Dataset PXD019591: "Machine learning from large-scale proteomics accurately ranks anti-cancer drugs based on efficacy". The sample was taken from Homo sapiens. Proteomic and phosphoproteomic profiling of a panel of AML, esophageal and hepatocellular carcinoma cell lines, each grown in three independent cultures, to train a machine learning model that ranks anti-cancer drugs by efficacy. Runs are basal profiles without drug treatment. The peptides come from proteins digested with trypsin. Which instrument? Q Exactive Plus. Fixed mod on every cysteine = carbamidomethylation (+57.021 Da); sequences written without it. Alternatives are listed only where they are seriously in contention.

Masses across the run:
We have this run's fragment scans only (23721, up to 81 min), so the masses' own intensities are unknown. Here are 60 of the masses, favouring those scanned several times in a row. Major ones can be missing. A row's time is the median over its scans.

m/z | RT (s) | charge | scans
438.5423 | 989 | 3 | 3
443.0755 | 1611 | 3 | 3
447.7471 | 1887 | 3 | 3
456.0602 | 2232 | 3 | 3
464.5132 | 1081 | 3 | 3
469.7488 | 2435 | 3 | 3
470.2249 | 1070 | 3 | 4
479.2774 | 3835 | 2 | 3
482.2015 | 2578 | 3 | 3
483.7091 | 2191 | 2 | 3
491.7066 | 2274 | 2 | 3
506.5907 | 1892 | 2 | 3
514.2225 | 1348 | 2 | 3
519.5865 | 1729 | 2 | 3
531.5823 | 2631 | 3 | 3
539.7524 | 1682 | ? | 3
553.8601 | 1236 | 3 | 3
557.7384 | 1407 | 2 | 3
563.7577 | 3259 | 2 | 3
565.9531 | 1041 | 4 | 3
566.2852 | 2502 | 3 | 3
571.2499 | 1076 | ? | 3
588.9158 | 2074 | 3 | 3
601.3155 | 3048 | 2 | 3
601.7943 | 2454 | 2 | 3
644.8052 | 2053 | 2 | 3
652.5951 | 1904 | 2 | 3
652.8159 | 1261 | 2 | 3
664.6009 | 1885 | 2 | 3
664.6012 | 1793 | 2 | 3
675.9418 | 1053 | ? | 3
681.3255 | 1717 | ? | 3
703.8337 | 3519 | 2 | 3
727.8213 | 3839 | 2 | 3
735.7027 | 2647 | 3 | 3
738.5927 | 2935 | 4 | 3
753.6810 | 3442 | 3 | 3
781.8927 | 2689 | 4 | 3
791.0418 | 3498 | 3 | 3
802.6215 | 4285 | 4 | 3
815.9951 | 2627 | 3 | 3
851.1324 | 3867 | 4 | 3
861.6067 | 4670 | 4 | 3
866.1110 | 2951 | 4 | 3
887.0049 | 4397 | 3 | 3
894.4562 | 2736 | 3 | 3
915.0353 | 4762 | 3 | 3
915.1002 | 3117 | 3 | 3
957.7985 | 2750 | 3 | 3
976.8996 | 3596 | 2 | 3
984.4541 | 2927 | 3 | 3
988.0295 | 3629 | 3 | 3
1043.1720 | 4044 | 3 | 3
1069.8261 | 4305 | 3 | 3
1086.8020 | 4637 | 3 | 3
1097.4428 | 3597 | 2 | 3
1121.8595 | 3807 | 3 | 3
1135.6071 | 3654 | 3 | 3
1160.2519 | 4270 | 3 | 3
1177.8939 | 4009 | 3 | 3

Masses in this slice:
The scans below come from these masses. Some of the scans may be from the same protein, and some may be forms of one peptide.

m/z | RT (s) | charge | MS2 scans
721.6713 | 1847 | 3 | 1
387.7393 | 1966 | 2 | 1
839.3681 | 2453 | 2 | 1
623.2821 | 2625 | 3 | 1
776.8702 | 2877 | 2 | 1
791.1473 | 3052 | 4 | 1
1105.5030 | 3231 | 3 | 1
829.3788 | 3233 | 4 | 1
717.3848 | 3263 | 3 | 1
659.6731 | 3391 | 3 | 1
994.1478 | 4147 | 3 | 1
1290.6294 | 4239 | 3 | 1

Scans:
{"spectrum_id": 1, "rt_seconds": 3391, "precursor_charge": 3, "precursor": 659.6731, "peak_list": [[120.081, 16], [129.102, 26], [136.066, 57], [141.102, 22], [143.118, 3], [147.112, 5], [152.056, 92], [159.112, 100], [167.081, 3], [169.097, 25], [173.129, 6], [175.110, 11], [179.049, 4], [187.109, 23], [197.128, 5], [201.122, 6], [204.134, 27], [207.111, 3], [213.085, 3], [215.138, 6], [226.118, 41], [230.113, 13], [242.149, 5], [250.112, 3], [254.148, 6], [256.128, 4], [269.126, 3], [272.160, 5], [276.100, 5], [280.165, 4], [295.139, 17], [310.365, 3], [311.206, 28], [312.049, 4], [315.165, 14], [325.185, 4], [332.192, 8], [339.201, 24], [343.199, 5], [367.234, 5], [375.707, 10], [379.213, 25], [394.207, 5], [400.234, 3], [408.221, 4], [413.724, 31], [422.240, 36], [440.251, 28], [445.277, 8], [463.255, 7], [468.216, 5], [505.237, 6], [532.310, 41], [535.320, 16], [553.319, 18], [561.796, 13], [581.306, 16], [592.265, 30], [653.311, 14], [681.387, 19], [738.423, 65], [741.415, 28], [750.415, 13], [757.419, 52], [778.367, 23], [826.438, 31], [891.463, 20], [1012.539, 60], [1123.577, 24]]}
What each peak is:
| m/z | ion |
|---|---|
| 147.11 | y1 +K |
| 204.13 | y2 +G |
| 332.19 | y3 +Q |
| 445.28 | y4 +L |
| 532.31 | y5 +S |
| 757.42 | y7 +PQ |
| 379.21 | y7^2 |
| 187.11 | b2 +SV |
| 129.10 | y1-H2O |
| 315.17 | y3-NH3 |
| 826.44 | y8-H3PO4 |
| 413.72 | y8-H3PO4^2 |
| 463.26 | y9-H3PO4^2 |
| 1012.54 | y10-H3PO4 |
| 169.10 | b2-H2O |
| 394.21 | b5-H2O |
| 159.11 | a2 |
| 226.12 | int PAG |
| 242.15 | int AGL |
| 254.15 | int GLT-H2O |
| 272.16 | int GLT |
| 325.19 | int VPAG |
| 339.20 | int PAGL |
| 343.20 | int TLQ |
| 440.25 | int PAGLT |
Possible identities:
1. SVPAGLTLQSVS[Phospho]PQSLQGK [0.99]

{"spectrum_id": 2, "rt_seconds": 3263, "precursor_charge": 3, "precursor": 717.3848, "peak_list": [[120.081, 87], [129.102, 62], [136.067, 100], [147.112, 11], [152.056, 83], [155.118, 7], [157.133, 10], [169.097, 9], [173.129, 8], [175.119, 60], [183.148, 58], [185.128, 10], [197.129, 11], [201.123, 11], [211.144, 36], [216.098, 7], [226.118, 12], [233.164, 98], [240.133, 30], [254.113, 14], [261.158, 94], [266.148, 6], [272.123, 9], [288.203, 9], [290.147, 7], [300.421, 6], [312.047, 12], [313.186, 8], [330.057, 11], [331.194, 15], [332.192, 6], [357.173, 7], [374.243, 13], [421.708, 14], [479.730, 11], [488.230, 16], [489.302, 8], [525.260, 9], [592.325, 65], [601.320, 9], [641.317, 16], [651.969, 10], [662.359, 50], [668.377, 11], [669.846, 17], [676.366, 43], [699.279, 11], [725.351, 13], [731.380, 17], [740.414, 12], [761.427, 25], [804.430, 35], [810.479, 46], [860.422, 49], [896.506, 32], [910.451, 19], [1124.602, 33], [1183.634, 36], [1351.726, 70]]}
What each peak is:
| m/z | ion |
|---|---|
| 175.12 | y1 +R |
| 290.15 | y2 +D |
| 662.36 | y5 +PFK |
| 641.32 | y10^2 |
| 725.35 | y12^2 +PA |
| 261.16 | b2 +IF |
| 374.24 | b3 +L |
| 731.38 | y6-H3PO4 |
| 860.42 | y7-H3PO4 |
| 1183.63 | y10-H3PO4 |
| 592.33 | y10-H3PO4^2 |
| 1351.73 | y12-H3PO4 |
| 676.37 | y12-H3PO4^2 |
| 740.41 | y13-H3PO4^2 |
| 896.51 | y16-H3PO4^2 |
| 233.16 | a2 |
| 157.13 | int LA-CO |
| 169.10 | int PA |
| 183.15 | int PL-CO |
| 185.13 | int LA |
| 211.14 | int PL |
| 266.15 | int PAP |
| 313.19 | int LAQ |
| 120.08 | imm(F) |
Possible identities:
1. IFLAQKPAPLLES[Phospho]PFKDR [0.99]

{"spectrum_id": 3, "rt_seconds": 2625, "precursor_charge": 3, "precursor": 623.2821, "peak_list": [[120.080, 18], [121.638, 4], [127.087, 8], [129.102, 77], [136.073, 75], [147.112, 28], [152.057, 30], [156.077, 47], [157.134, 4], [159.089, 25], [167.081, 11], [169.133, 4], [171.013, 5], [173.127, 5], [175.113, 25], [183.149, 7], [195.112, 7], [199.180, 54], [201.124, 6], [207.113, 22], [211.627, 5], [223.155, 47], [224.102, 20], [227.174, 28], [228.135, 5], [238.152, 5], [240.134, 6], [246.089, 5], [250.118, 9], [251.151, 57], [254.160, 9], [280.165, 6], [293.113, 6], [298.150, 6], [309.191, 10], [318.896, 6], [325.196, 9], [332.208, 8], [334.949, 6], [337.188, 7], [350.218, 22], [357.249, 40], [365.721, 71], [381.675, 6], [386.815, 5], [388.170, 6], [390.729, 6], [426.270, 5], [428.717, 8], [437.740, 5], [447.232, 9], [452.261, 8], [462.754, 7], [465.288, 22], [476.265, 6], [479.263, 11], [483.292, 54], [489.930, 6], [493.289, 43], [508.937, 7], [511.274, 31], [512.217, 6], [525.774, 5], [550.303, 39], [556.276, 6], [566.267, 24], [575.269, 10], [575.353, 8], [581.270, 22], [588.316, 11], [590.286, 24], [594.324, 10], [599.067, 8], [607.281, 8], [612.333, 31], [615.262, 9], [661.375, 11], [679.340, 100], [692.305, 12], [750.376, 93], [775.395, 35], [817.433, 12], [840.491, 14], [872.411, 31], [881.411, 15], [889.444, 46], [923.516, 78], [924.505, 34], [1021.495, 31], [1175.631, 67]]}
What each peak is:
| m/z | ion |
|---|---|
| 147.11 | y1 +K |
| 357.25 | y3 +PI |
| 581.27 | y5 +GS[Phospho] |
| 251.15 | b2 +HI |
| 350.22 | b3 +V |
| 479.26 | b4 +E |
| 240.13 | b4^2 |
| 550.30 | b5 +A |
| 679.34 | b6 +E |
| 750.38 | b7 +A |
| 881.41 | b8 +M |
| 129.10 | y1-H2O |
| 426.27 | y4-H3PO4 |
| 483.29 | y5-H3PO4 |
| 612.33 | y6-H3PO4 |
| 692.31 | y6-H2O |
| 775.40 | y7-H3PO4 |
| 889.44 | y8-H3PO4 |
| 332.21 | b3-H2O |
| 223.16 | a2 |
Possible identities:
1. HIVEAEAMNYEGS[Phospho]PIK [0.99]

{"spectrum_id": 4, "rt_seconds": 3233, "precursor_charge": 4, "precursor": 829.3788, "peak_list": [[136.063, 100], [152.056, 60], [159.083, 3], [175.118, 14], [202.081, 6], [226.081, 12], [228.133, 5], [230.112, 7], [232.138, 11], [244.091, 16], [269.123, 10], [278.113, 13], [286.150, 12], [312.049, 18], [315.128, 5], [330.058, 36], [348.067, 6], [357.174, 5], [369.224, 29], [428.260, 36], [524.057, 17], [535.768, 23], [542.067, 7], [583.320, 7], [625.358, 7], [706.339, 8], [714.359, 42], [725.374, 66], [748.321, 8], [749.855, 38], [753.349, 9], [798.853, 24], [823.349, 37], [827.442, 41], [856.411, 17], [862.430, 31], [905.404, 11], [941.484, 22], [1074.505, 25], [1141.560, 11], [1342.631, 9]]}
What each peak is:
| m/z | ion |
|---|---|
| 175.12 | y1 +R |
| 232.14 | y2 +G |
| 428.26 | y4 +PV |
| 823.35 | y7 +PMS[Phospho] |
| 748.32 | y13^2 |
| 798.85 | y14^2 +T |
| 905.40 | y16^2 +NV |
| 286.15 | b2 +ER |
| 583.32 | b5 +PIS |
| 714.36 | b6 +M |
| 827.44 | b7 +I |
| 941.48 | b8 +N |
| 535.77 | b9^2 +E |
| 1141.56 | b10 +A |
| 1342.63 | b12 +SN |
| 753.35 | b13^2 +Y |
| 725.37 | y7-H3PO4 |
| 862.43 | y8-H3PO4 |
| 749.86 | y14-H3PO4^2 |
| 856.41 | y16-H3PO4^2 |
| 269.12 | b2-NH3 |
| 202.08 | int SN |
| 226.08 | int NE-H2O |
| 228.13 | int IN |
| 244.09 | int NE |
| 278.11 | int NY |
| 315.13 | int NEA |
| 357.17 | int INE |
Possible identities:
1. ERPISMINEASNYNVTSDYAVHPMS[Phospho]PVGR [0.99]

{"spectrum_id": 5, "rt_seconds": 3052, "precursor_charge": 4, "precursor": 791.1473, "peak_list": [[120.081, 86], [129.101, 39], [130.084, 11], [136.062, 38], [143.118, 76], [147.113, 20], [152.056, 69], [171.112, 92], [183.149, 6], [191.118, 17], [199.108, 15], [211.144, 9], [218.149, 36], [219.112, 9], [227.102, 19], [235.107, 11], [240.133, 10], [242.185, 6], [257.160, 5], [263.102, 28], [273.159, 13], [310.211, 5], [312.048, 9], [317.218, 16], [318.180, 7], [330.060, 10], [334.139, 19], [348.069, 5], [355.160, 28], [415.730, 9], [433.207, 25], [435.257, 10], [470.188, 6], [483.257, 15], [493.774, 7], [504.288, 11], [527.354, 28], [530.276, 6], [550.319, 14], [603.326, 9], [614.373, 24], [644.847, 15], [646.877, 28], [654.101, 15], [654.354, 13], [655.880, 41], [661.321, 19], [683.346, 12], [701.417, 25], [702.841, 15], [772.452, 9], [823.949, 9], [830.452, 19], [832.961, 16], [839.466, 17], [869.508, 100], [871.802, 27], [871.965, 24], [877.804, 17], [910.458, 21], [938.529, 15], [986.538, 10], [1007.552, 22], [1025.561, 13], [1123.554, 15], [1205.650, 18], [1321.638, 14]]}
What each peak is:
| m/z | ion |
|---|---|
| 147.11 | y1 +K |
| 218.15 | y2 +A |
| 317.22 | y3 +V |
| 527.35 | y5 +PL |
| 701.42 | y7 +SS |
| 772.45 | y8 +A |
| 869.51 | y9 +P |
| 435.26 | y9^2 |
| 1321.64 | y13 |
| 661.32 | y13^2 |
| 910.46 | y25^3 |
| 171.11 | b2 +VA |
| 318.18 | b3 +F |
| 433.21 | b4 +D |
| 129.10 | y1-H2O |
| 130.08 | y1-NH3 |
| 938.53 | y10-H3PO4 |
| 1025.56 | y11-H3PO4 |
| 702.84 | y14-H3PO4^2 |
| 143.12 | a2 |
| 183.15 | int PL-CO |
| 191.12 | int AF-CO |
| 199.11 | int PT |
| 211.14 | int PL |
| 219.11 | int AF |
| 227.10 | int PE |
| 235.11 | int FD-CO |
| 242.19 | int LK |
| 257.16 | int QK |
| 263.10 | int FD |
| 310.21 | int PLV |
| 334.14 | int AFD |
| 355.16 | int PEQ |
| 470.19 | int DPEQ |
| 483.26 | int PEQK |
| 504.29 | int PLHGV |
| 120.08 | imm(F) |
Possible identities:
1. VAFDPEQKPLHGVLKT[Phospho]PTSS[Phospho]PASSPLVAK [0.90]
2. VAFDPEQKPLHGVLKT[Phospho]PTS[Phospho]SPASSPLVAK [0.05]
Too few site-determining ions to place the modification firmly.

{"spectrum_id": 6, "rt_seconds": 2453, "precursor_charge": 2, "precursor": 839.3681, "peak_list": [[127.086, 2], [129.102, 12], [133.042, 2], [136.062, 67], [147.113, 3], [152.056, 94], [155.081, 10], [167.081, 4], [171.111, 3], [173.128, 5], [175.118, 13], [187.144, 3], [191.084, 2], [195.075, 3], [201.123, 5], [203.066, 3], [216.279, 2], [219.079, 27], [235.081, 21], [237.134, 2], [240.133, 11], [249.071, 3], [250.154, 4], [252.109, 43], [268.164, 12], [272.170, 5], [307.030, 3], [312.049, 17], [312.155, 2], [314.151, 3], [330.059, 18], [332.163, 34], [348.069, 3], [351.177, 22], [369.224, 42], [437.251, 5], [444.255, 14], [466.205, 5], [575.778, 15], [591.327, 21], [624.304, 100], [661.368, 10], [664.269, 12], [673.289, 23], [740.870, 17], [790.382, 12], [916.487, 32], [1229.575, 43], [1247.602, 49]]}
What each peak is:
| m/z | ion |
|---|---|
| 175.12 | y1 +R |
| 444.26 | y4 +PAT |
| 591.33 | y5 +F |
| 916.49 | y8 +PVE |
| 664.27 | y11^2 +DES[Phospho] |
| 252.11 | b2 +NH |
| 351.18 | b3 +V |
| 466.21 | b4 +D |
| 1229.58 | y11-H3PO4 |
| 235.08 | b2-NH3 |
| 790.38 | parent-H3PO4^2 |
Possible identities:
1. NHVDES[Phospho]PVEFPATR [0.99]

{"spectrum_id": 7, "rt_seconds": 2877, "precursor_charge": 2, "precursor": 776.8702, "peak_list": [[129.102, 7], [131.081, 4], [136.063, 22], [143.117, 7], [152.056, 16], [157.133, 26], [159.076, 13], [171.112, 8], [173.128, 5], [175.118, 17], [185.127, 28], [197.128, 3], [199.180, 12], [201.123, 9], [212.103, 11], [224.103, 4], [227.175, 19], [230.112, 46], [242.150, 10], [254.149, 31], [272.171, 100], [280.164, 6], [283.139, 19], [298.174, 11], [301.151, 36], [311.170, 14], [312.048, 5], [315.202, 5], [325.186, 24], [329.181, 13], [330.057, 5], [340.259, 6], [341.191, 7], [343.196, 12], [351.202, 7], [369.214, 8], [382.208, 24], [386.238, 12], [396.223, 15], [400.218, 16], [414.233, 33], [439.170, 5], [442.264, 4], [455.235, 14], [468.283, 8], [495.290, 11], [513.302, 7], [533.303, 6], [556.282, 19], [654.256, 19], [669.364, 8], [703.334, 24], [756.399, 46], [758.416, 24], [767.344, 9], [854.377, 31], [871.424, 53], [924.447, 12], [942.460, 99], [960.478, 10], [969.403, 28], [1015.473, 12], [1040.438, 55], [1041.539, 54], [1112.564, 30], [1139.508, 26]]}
What each peak is:
| m/z | ion |
|---|---|
| 175.12 | y1 +R |
| 272.17 | y2 +P |
| 439.17 | y3 +S[Phospho] |
| 654.26 | y5 +TN |
| 767.34 | y6 +L |
| 854.38 | y7 +S |
| 969.40 | y8 +D |
| 1040.44 | y9 +A |
| 1139.51 | y10 +V |
| 185.13 | b2 +AL |
| 343.20 | b4 +SA |
| 414.23 | b5 +A |
| 513.30 | b6 +V |
| 341.19 | y3-H3PO4 |
| 455.24 | y4-H3PO4 |
| 556.28 | y5-H3PO4 |
| 669.36 | y6-H3PO4 |
| 756.40 | y7-H3PO4 |
| 871.42 | y8-H3PO4 |
| 942.46 | y9-H3PO4 |
| 1041.54 | y10-H3PO4 |
| 1112.56 | y11-H3PO4 |
| 254.15 | b3-H2O |
| 325.19 | b4-H2O |
| 396.22 | b5-H2O |
| 495.29 | b6-H2O |
| 157.13 | a2 |
| 315.20 | a4 |
| 386.24 | a5 |
| 131.08 | int SA-CO |
| 143.12 | int AV-CO |
| 159.08 | int SA |
| 171.11 | int AV |
| 173.13 | int LS-CO |
| 201.12 | int LS |
| 212.10 | int SAA-H2O |
| 230.11 | int SAA |
| 242.15 | int AAV |
| 311.17 | int LTN-H2O |
| 329.18 | int LTN |
Possible identities:
1. ALSAAVADSLTNS[Phospho]PR [0.99]

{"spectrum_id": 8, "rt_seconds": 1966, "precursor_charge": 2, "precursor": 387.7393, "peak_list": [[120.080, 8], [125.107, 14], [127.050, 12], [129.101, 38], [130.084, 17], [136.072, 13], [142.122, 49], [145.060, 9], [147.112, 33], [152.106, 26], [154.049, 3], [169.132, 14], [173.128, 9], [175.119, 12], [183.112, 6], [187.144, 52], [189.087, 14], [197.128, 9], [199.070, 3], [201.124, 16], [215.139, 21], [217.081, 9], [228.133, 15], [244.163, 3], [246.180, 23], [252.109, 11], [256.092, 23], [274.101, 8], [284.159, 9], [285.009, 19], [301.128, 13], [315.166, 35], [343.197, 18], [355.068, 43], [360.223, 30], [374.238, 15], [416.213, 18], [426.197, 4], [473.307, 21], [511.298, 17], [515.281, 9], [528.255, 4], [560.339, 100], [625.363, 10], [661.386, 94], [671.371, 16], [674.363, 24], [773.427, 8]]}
What each peak is:
| m/z | ion |
|---|---|
| 147.11 | y1 +K |
| 246.18 | y2 +V |
| 360.22 | y3 +N |
| 473.31 | y4 +L |
| 560.34 | y5 +S |
| 661.39 | y6 +T |
| 215.14 | b2 +LT |
| 129.10 | y1-H2O |
| 130.08 | y1-NH3 |
| 343.20 | y3-NH3 |
| 197.13 | b2-H2O |
| 284.16 | b3-H2O |
| 187.14 | a2 |
| 173.13 | int SL-CO |
| 183.11 | int SL-H2O |
| 189.09 | int TS |
| 201.12 | int SL |
| 228.13 | int LN |
| 315.17 | int SLN |
| 416.21 | int TSLN |
Possible identities:
1. LTSLNVK [0.98]

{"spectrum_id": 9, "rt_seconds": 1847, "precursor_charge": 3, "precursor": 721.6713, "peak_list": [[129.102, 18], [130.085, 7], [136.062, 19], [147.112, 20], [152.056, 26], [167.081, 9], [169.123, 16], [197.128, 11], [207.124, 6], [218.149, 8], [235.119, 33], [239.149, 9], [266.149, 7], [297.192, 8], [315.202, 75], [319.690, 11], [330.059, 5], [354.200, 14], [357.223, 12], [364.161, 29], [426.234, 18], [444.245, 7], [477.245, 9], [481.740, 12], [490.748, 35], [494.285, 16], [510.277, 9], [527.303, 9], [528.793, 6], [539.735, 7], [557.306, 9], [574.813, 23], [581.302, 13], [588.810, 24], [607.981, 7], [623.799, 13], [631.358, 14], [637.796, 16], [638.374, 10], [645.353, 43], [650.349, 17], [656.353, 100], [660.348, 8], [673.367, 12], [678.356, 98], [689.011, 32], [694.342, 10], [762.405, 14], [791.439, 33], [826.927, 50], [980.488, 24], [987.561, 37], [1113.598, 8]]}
What each peak is:
| m/z | ion |
|---|---|
| 147.11 | y1 +K |
| 218.15 | y2 +A |
| 315.20 | y3 +P |
| 444.25 | y4 +E |
| 581.30 | y5 +H |
| 678.36 | y6 +P |
| 791.44 | y7 +L |
| 987.56 | y9 +PV |
| 494.29 | y9^2 |
| 129.10 | y1-H2O |
| 130.09 | y1-NH3 |
| 297.19 | y3-H2O |
| 426.23 | y4-H2O |
| 660.35 | y6-H2O |
| 528.79 | y10-H3PO4^2 |
| 1113.60 | y11-H3PO4 |
| 557.31 | y11-H3PO4^2 |
| 239.15 | b2-NH3 |
| 510.28 | b5-H3PO4 |
| 638.37 | b6-H3PO4 |
| 319.69 | b6-H3PO4^2 |
| 539.74 | b10-H3PO4^2 |
| 637.80 | b12-H3PO4^2 |
| 694.34 | b13-H3PO4^2 |
| 689.01 | parent-H3PO4^3 |
| 197.13 | int PV |
| 207.12 | int PH-CO |
| 235.12 | int PH |
| 364.16 | int PHE |
| 477.25 | int LPHE |
| 673.37 | int PVLPHE |
Possible identities:
1. VRANS[Phospho]KSEGS[Phospho]PVLPHEPAK [0.90]
2. VRANSKS[Phospho]EGS[Phospho]PVLPHEPAK [0.10]
Too few site-determining ions to place the modification firmly.

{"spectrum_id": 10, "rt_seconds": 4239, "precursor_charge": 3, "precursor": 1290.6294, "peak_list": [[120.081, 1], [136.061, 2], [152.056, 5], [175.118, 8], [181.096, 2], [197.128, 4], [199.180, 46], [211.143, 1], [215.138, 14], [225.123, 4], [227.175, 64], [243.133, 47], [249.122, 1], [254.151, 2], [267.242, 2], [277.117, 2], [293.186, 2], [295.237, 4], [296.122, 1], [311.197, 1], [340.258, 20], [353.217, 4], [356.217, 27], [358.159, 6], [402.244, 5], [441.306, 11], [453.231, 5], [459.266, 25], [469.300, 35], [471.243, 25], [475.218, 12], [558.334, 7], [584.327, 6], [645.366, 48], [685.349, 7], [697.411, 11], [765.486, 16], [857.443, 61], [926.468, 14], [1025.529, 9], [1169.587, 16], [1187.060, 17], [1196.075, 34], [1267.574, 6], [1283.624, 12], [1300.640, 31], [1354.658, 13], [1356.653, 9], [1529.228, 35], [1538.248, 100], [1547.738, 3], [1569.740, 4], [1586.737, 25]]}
What each peak is:
| m/z | ion |
|---|---|
| 175.12 | y1 +R |
| 402.24 | y4 +GGL |
| 459.27 | y5 +G |
| 558.33 | y6 +V |
| 645.37 | y7 +S |
| 857.44 | y9 +PD |
| 1267.57 | y13 |
| 227.18 | b2 +LI |
| 340.26 | b3 +L |
| 469.30 | b4 +E |
| 697.41 | b6 +LD |
| 926.47 | y10-H3PO4 |
| 1025.53 | y11-H3PO4 |
| 1169.59 | y13-H3PO4 |
| 1283.62 | y14-H3PO4 |
| 1354.66 | y15-H3PO4 |
| 1196.08 | y25-H3PO4^2 |
| 1538.25 | y31-H3PO4^2 |
| 199.18 | a2 |
| 441.31 | a4 |
| 211.14 | int PI |
| 215.14 | int LE-CO |
| 225.12 | int LE-H2O |
| 243.13 | int LE |
| 249.12 | int TF |
| 277.12 | int FE |
| 356.22 | int ILE |
| 358.16 | int ELD |
| 471.24 | int LELD |
| 475.22 | int PTFE |
| 685.35 | int PTFEPI |
| 120.08 | imm(F) |
Possible identities:
1. LILELDPTFEPIPTHMNALGSQANGSVS[Phospho]PDSVGGGLR [0.90]

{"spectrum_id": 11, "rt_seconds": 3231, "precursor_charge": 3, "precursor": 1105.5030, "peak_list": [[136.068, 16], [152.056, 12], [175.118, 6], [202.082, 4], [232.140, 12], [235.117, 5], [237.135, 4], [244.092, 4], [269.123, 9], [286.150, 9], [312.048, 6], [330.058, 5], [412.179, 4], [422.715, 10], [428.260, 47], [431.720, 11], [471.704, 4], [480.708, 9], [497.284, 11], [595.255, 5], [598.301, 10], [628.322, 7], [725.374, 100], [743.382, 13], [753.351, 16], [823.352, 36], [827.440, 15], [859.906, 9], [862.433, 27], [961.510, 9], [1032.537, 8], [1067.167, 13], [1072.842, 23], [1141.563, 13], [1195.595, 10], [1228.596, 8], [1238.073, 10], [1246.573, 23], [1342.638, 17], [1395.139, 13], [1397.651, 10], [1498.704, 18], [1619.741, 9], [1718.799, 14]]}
The same neutral mass as scan 4, at another charge and at about the same time. Recurring here: scan 4's b7, b10, b12, b13^2, y1, y2, y4 and y7.
What each peak is:
| m/z | ion |
|---|---|
| 175.12 | y1 +R |
| 232.14 | y2 +G |
| 428.26 | y4 +PV |
| 595.26 | y5 +S[Phospho] |
| 823.35 | y7 +PM |
| 412.18 | y7^2 |
| 480.71 | y8^2 +H |
| 286.15 | b2 +ER |
| 827.44 | b7 |
| 1141.56 | b10 +NEA |
| 1228.60 | b11 +S |
| 1342.64 | b12 +N |
| 753.35 | b13^2 +Y |
| 1619.74 | b14 +N |
| 1718.80 | b15 +V |
| 859.91 | b15^2 |
| 1246.57 | b22^2 |
| 497.28 | y5-H3PO4 |
| 628.32 | y6-H3PO4 |
| 725.37 | y7-H3PO4 |
| 862.43 | y8-H3PO4 |
| 431.72 | y8-H3PO4^2 |
| 471.70 | y8-H2O^2 |
| 1032.54 | y10-H3PO4 |
| 1195.60 | y11-H3PO4 |
| 598.30 | y11-H3PO4^2 |
| 1397.65 | y13-H3PO4 |
| 1498.70 | y14-H3PO4 |
| 269.12 | b2-NH3 |
| 1395.14 | b25-H3PO4^2 |
| 1072.84 | parent-H3PO4^3 |
| 202.08 | int SN |
| 235.12 | int HP |
| 237.14 | int VH |
| 244.09 | int NE |
Possible identities:
1. ERPISMINEASNYNVTSDYAVHPMS[Phospho]PVGR [0.99]

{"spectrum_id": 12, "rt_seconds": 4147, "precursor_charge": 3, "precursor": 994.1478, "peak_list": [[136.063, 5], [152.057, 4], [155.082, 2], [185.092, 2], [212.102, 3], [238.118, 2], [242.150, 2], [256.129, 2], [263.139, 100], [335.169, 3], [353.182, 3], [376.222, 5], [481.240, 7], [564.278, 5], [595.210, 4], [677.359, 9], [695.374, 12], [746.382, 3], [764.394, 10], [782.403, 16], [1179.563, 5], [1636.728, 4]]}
What each peak is: nothing assigned
Possible identities: unassigned

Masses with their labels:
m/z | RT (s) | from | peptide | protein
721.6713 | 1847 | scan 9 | VRANS[Phospho]KSEGS[Phospho]PVLPHEPAK (site uncertain) | TNIK
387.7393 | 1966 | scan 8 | LTSLNVK | PTBP1 (or a close relative)
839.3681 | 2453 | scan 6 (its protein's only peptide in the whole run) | NHVDES[Phospho]PVEFPATR | DNMT3B (rests on one peptide)
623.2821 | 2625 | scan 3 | HIVEAEAMNYEGS[Phospho]PIK | NPM1
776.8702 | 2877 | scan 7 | ALSAAVADSLTNS[Phospho]PR | GSE1
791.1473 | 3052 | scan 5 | VAFDPEQKPLHGVLKT[Phospho]PTSS[Phospho]PASSPLVAK (site uncertain) | RRP1B
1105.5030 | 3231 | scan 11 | ERPISMINEASNYNVTSDYAVHPMS[Phospho]PVGR | PLEKHA5
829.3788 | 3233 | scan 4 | ERPISMINEASNYNVTSDYAVHPMS[Phospho]PVGR | PLEKHA5
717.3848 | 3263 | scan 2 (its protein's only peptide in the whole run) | IFLAQKPAPLLES[Phospho]PFKDR | AP3B1 (rests on one peptide)
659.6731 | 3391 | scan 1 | SVPAGLTLQSVS[Phospho]PQSLQGK | PLEKHA5
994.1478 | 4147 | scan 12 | not assigned | -
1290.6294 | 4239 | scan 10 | LILELDPTFEPIPTHMNALGSQANGSVS[Phospho]PDSVGGGLR | TNS3

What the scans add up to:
- Scans 1, 4 and 11: 2 peptides of Pleckstrin homology domain-containing family A member 5 (PLEKHA5, Q9HAU0). These scans cover residues 116-144 and 596-614 of its 1116 residues.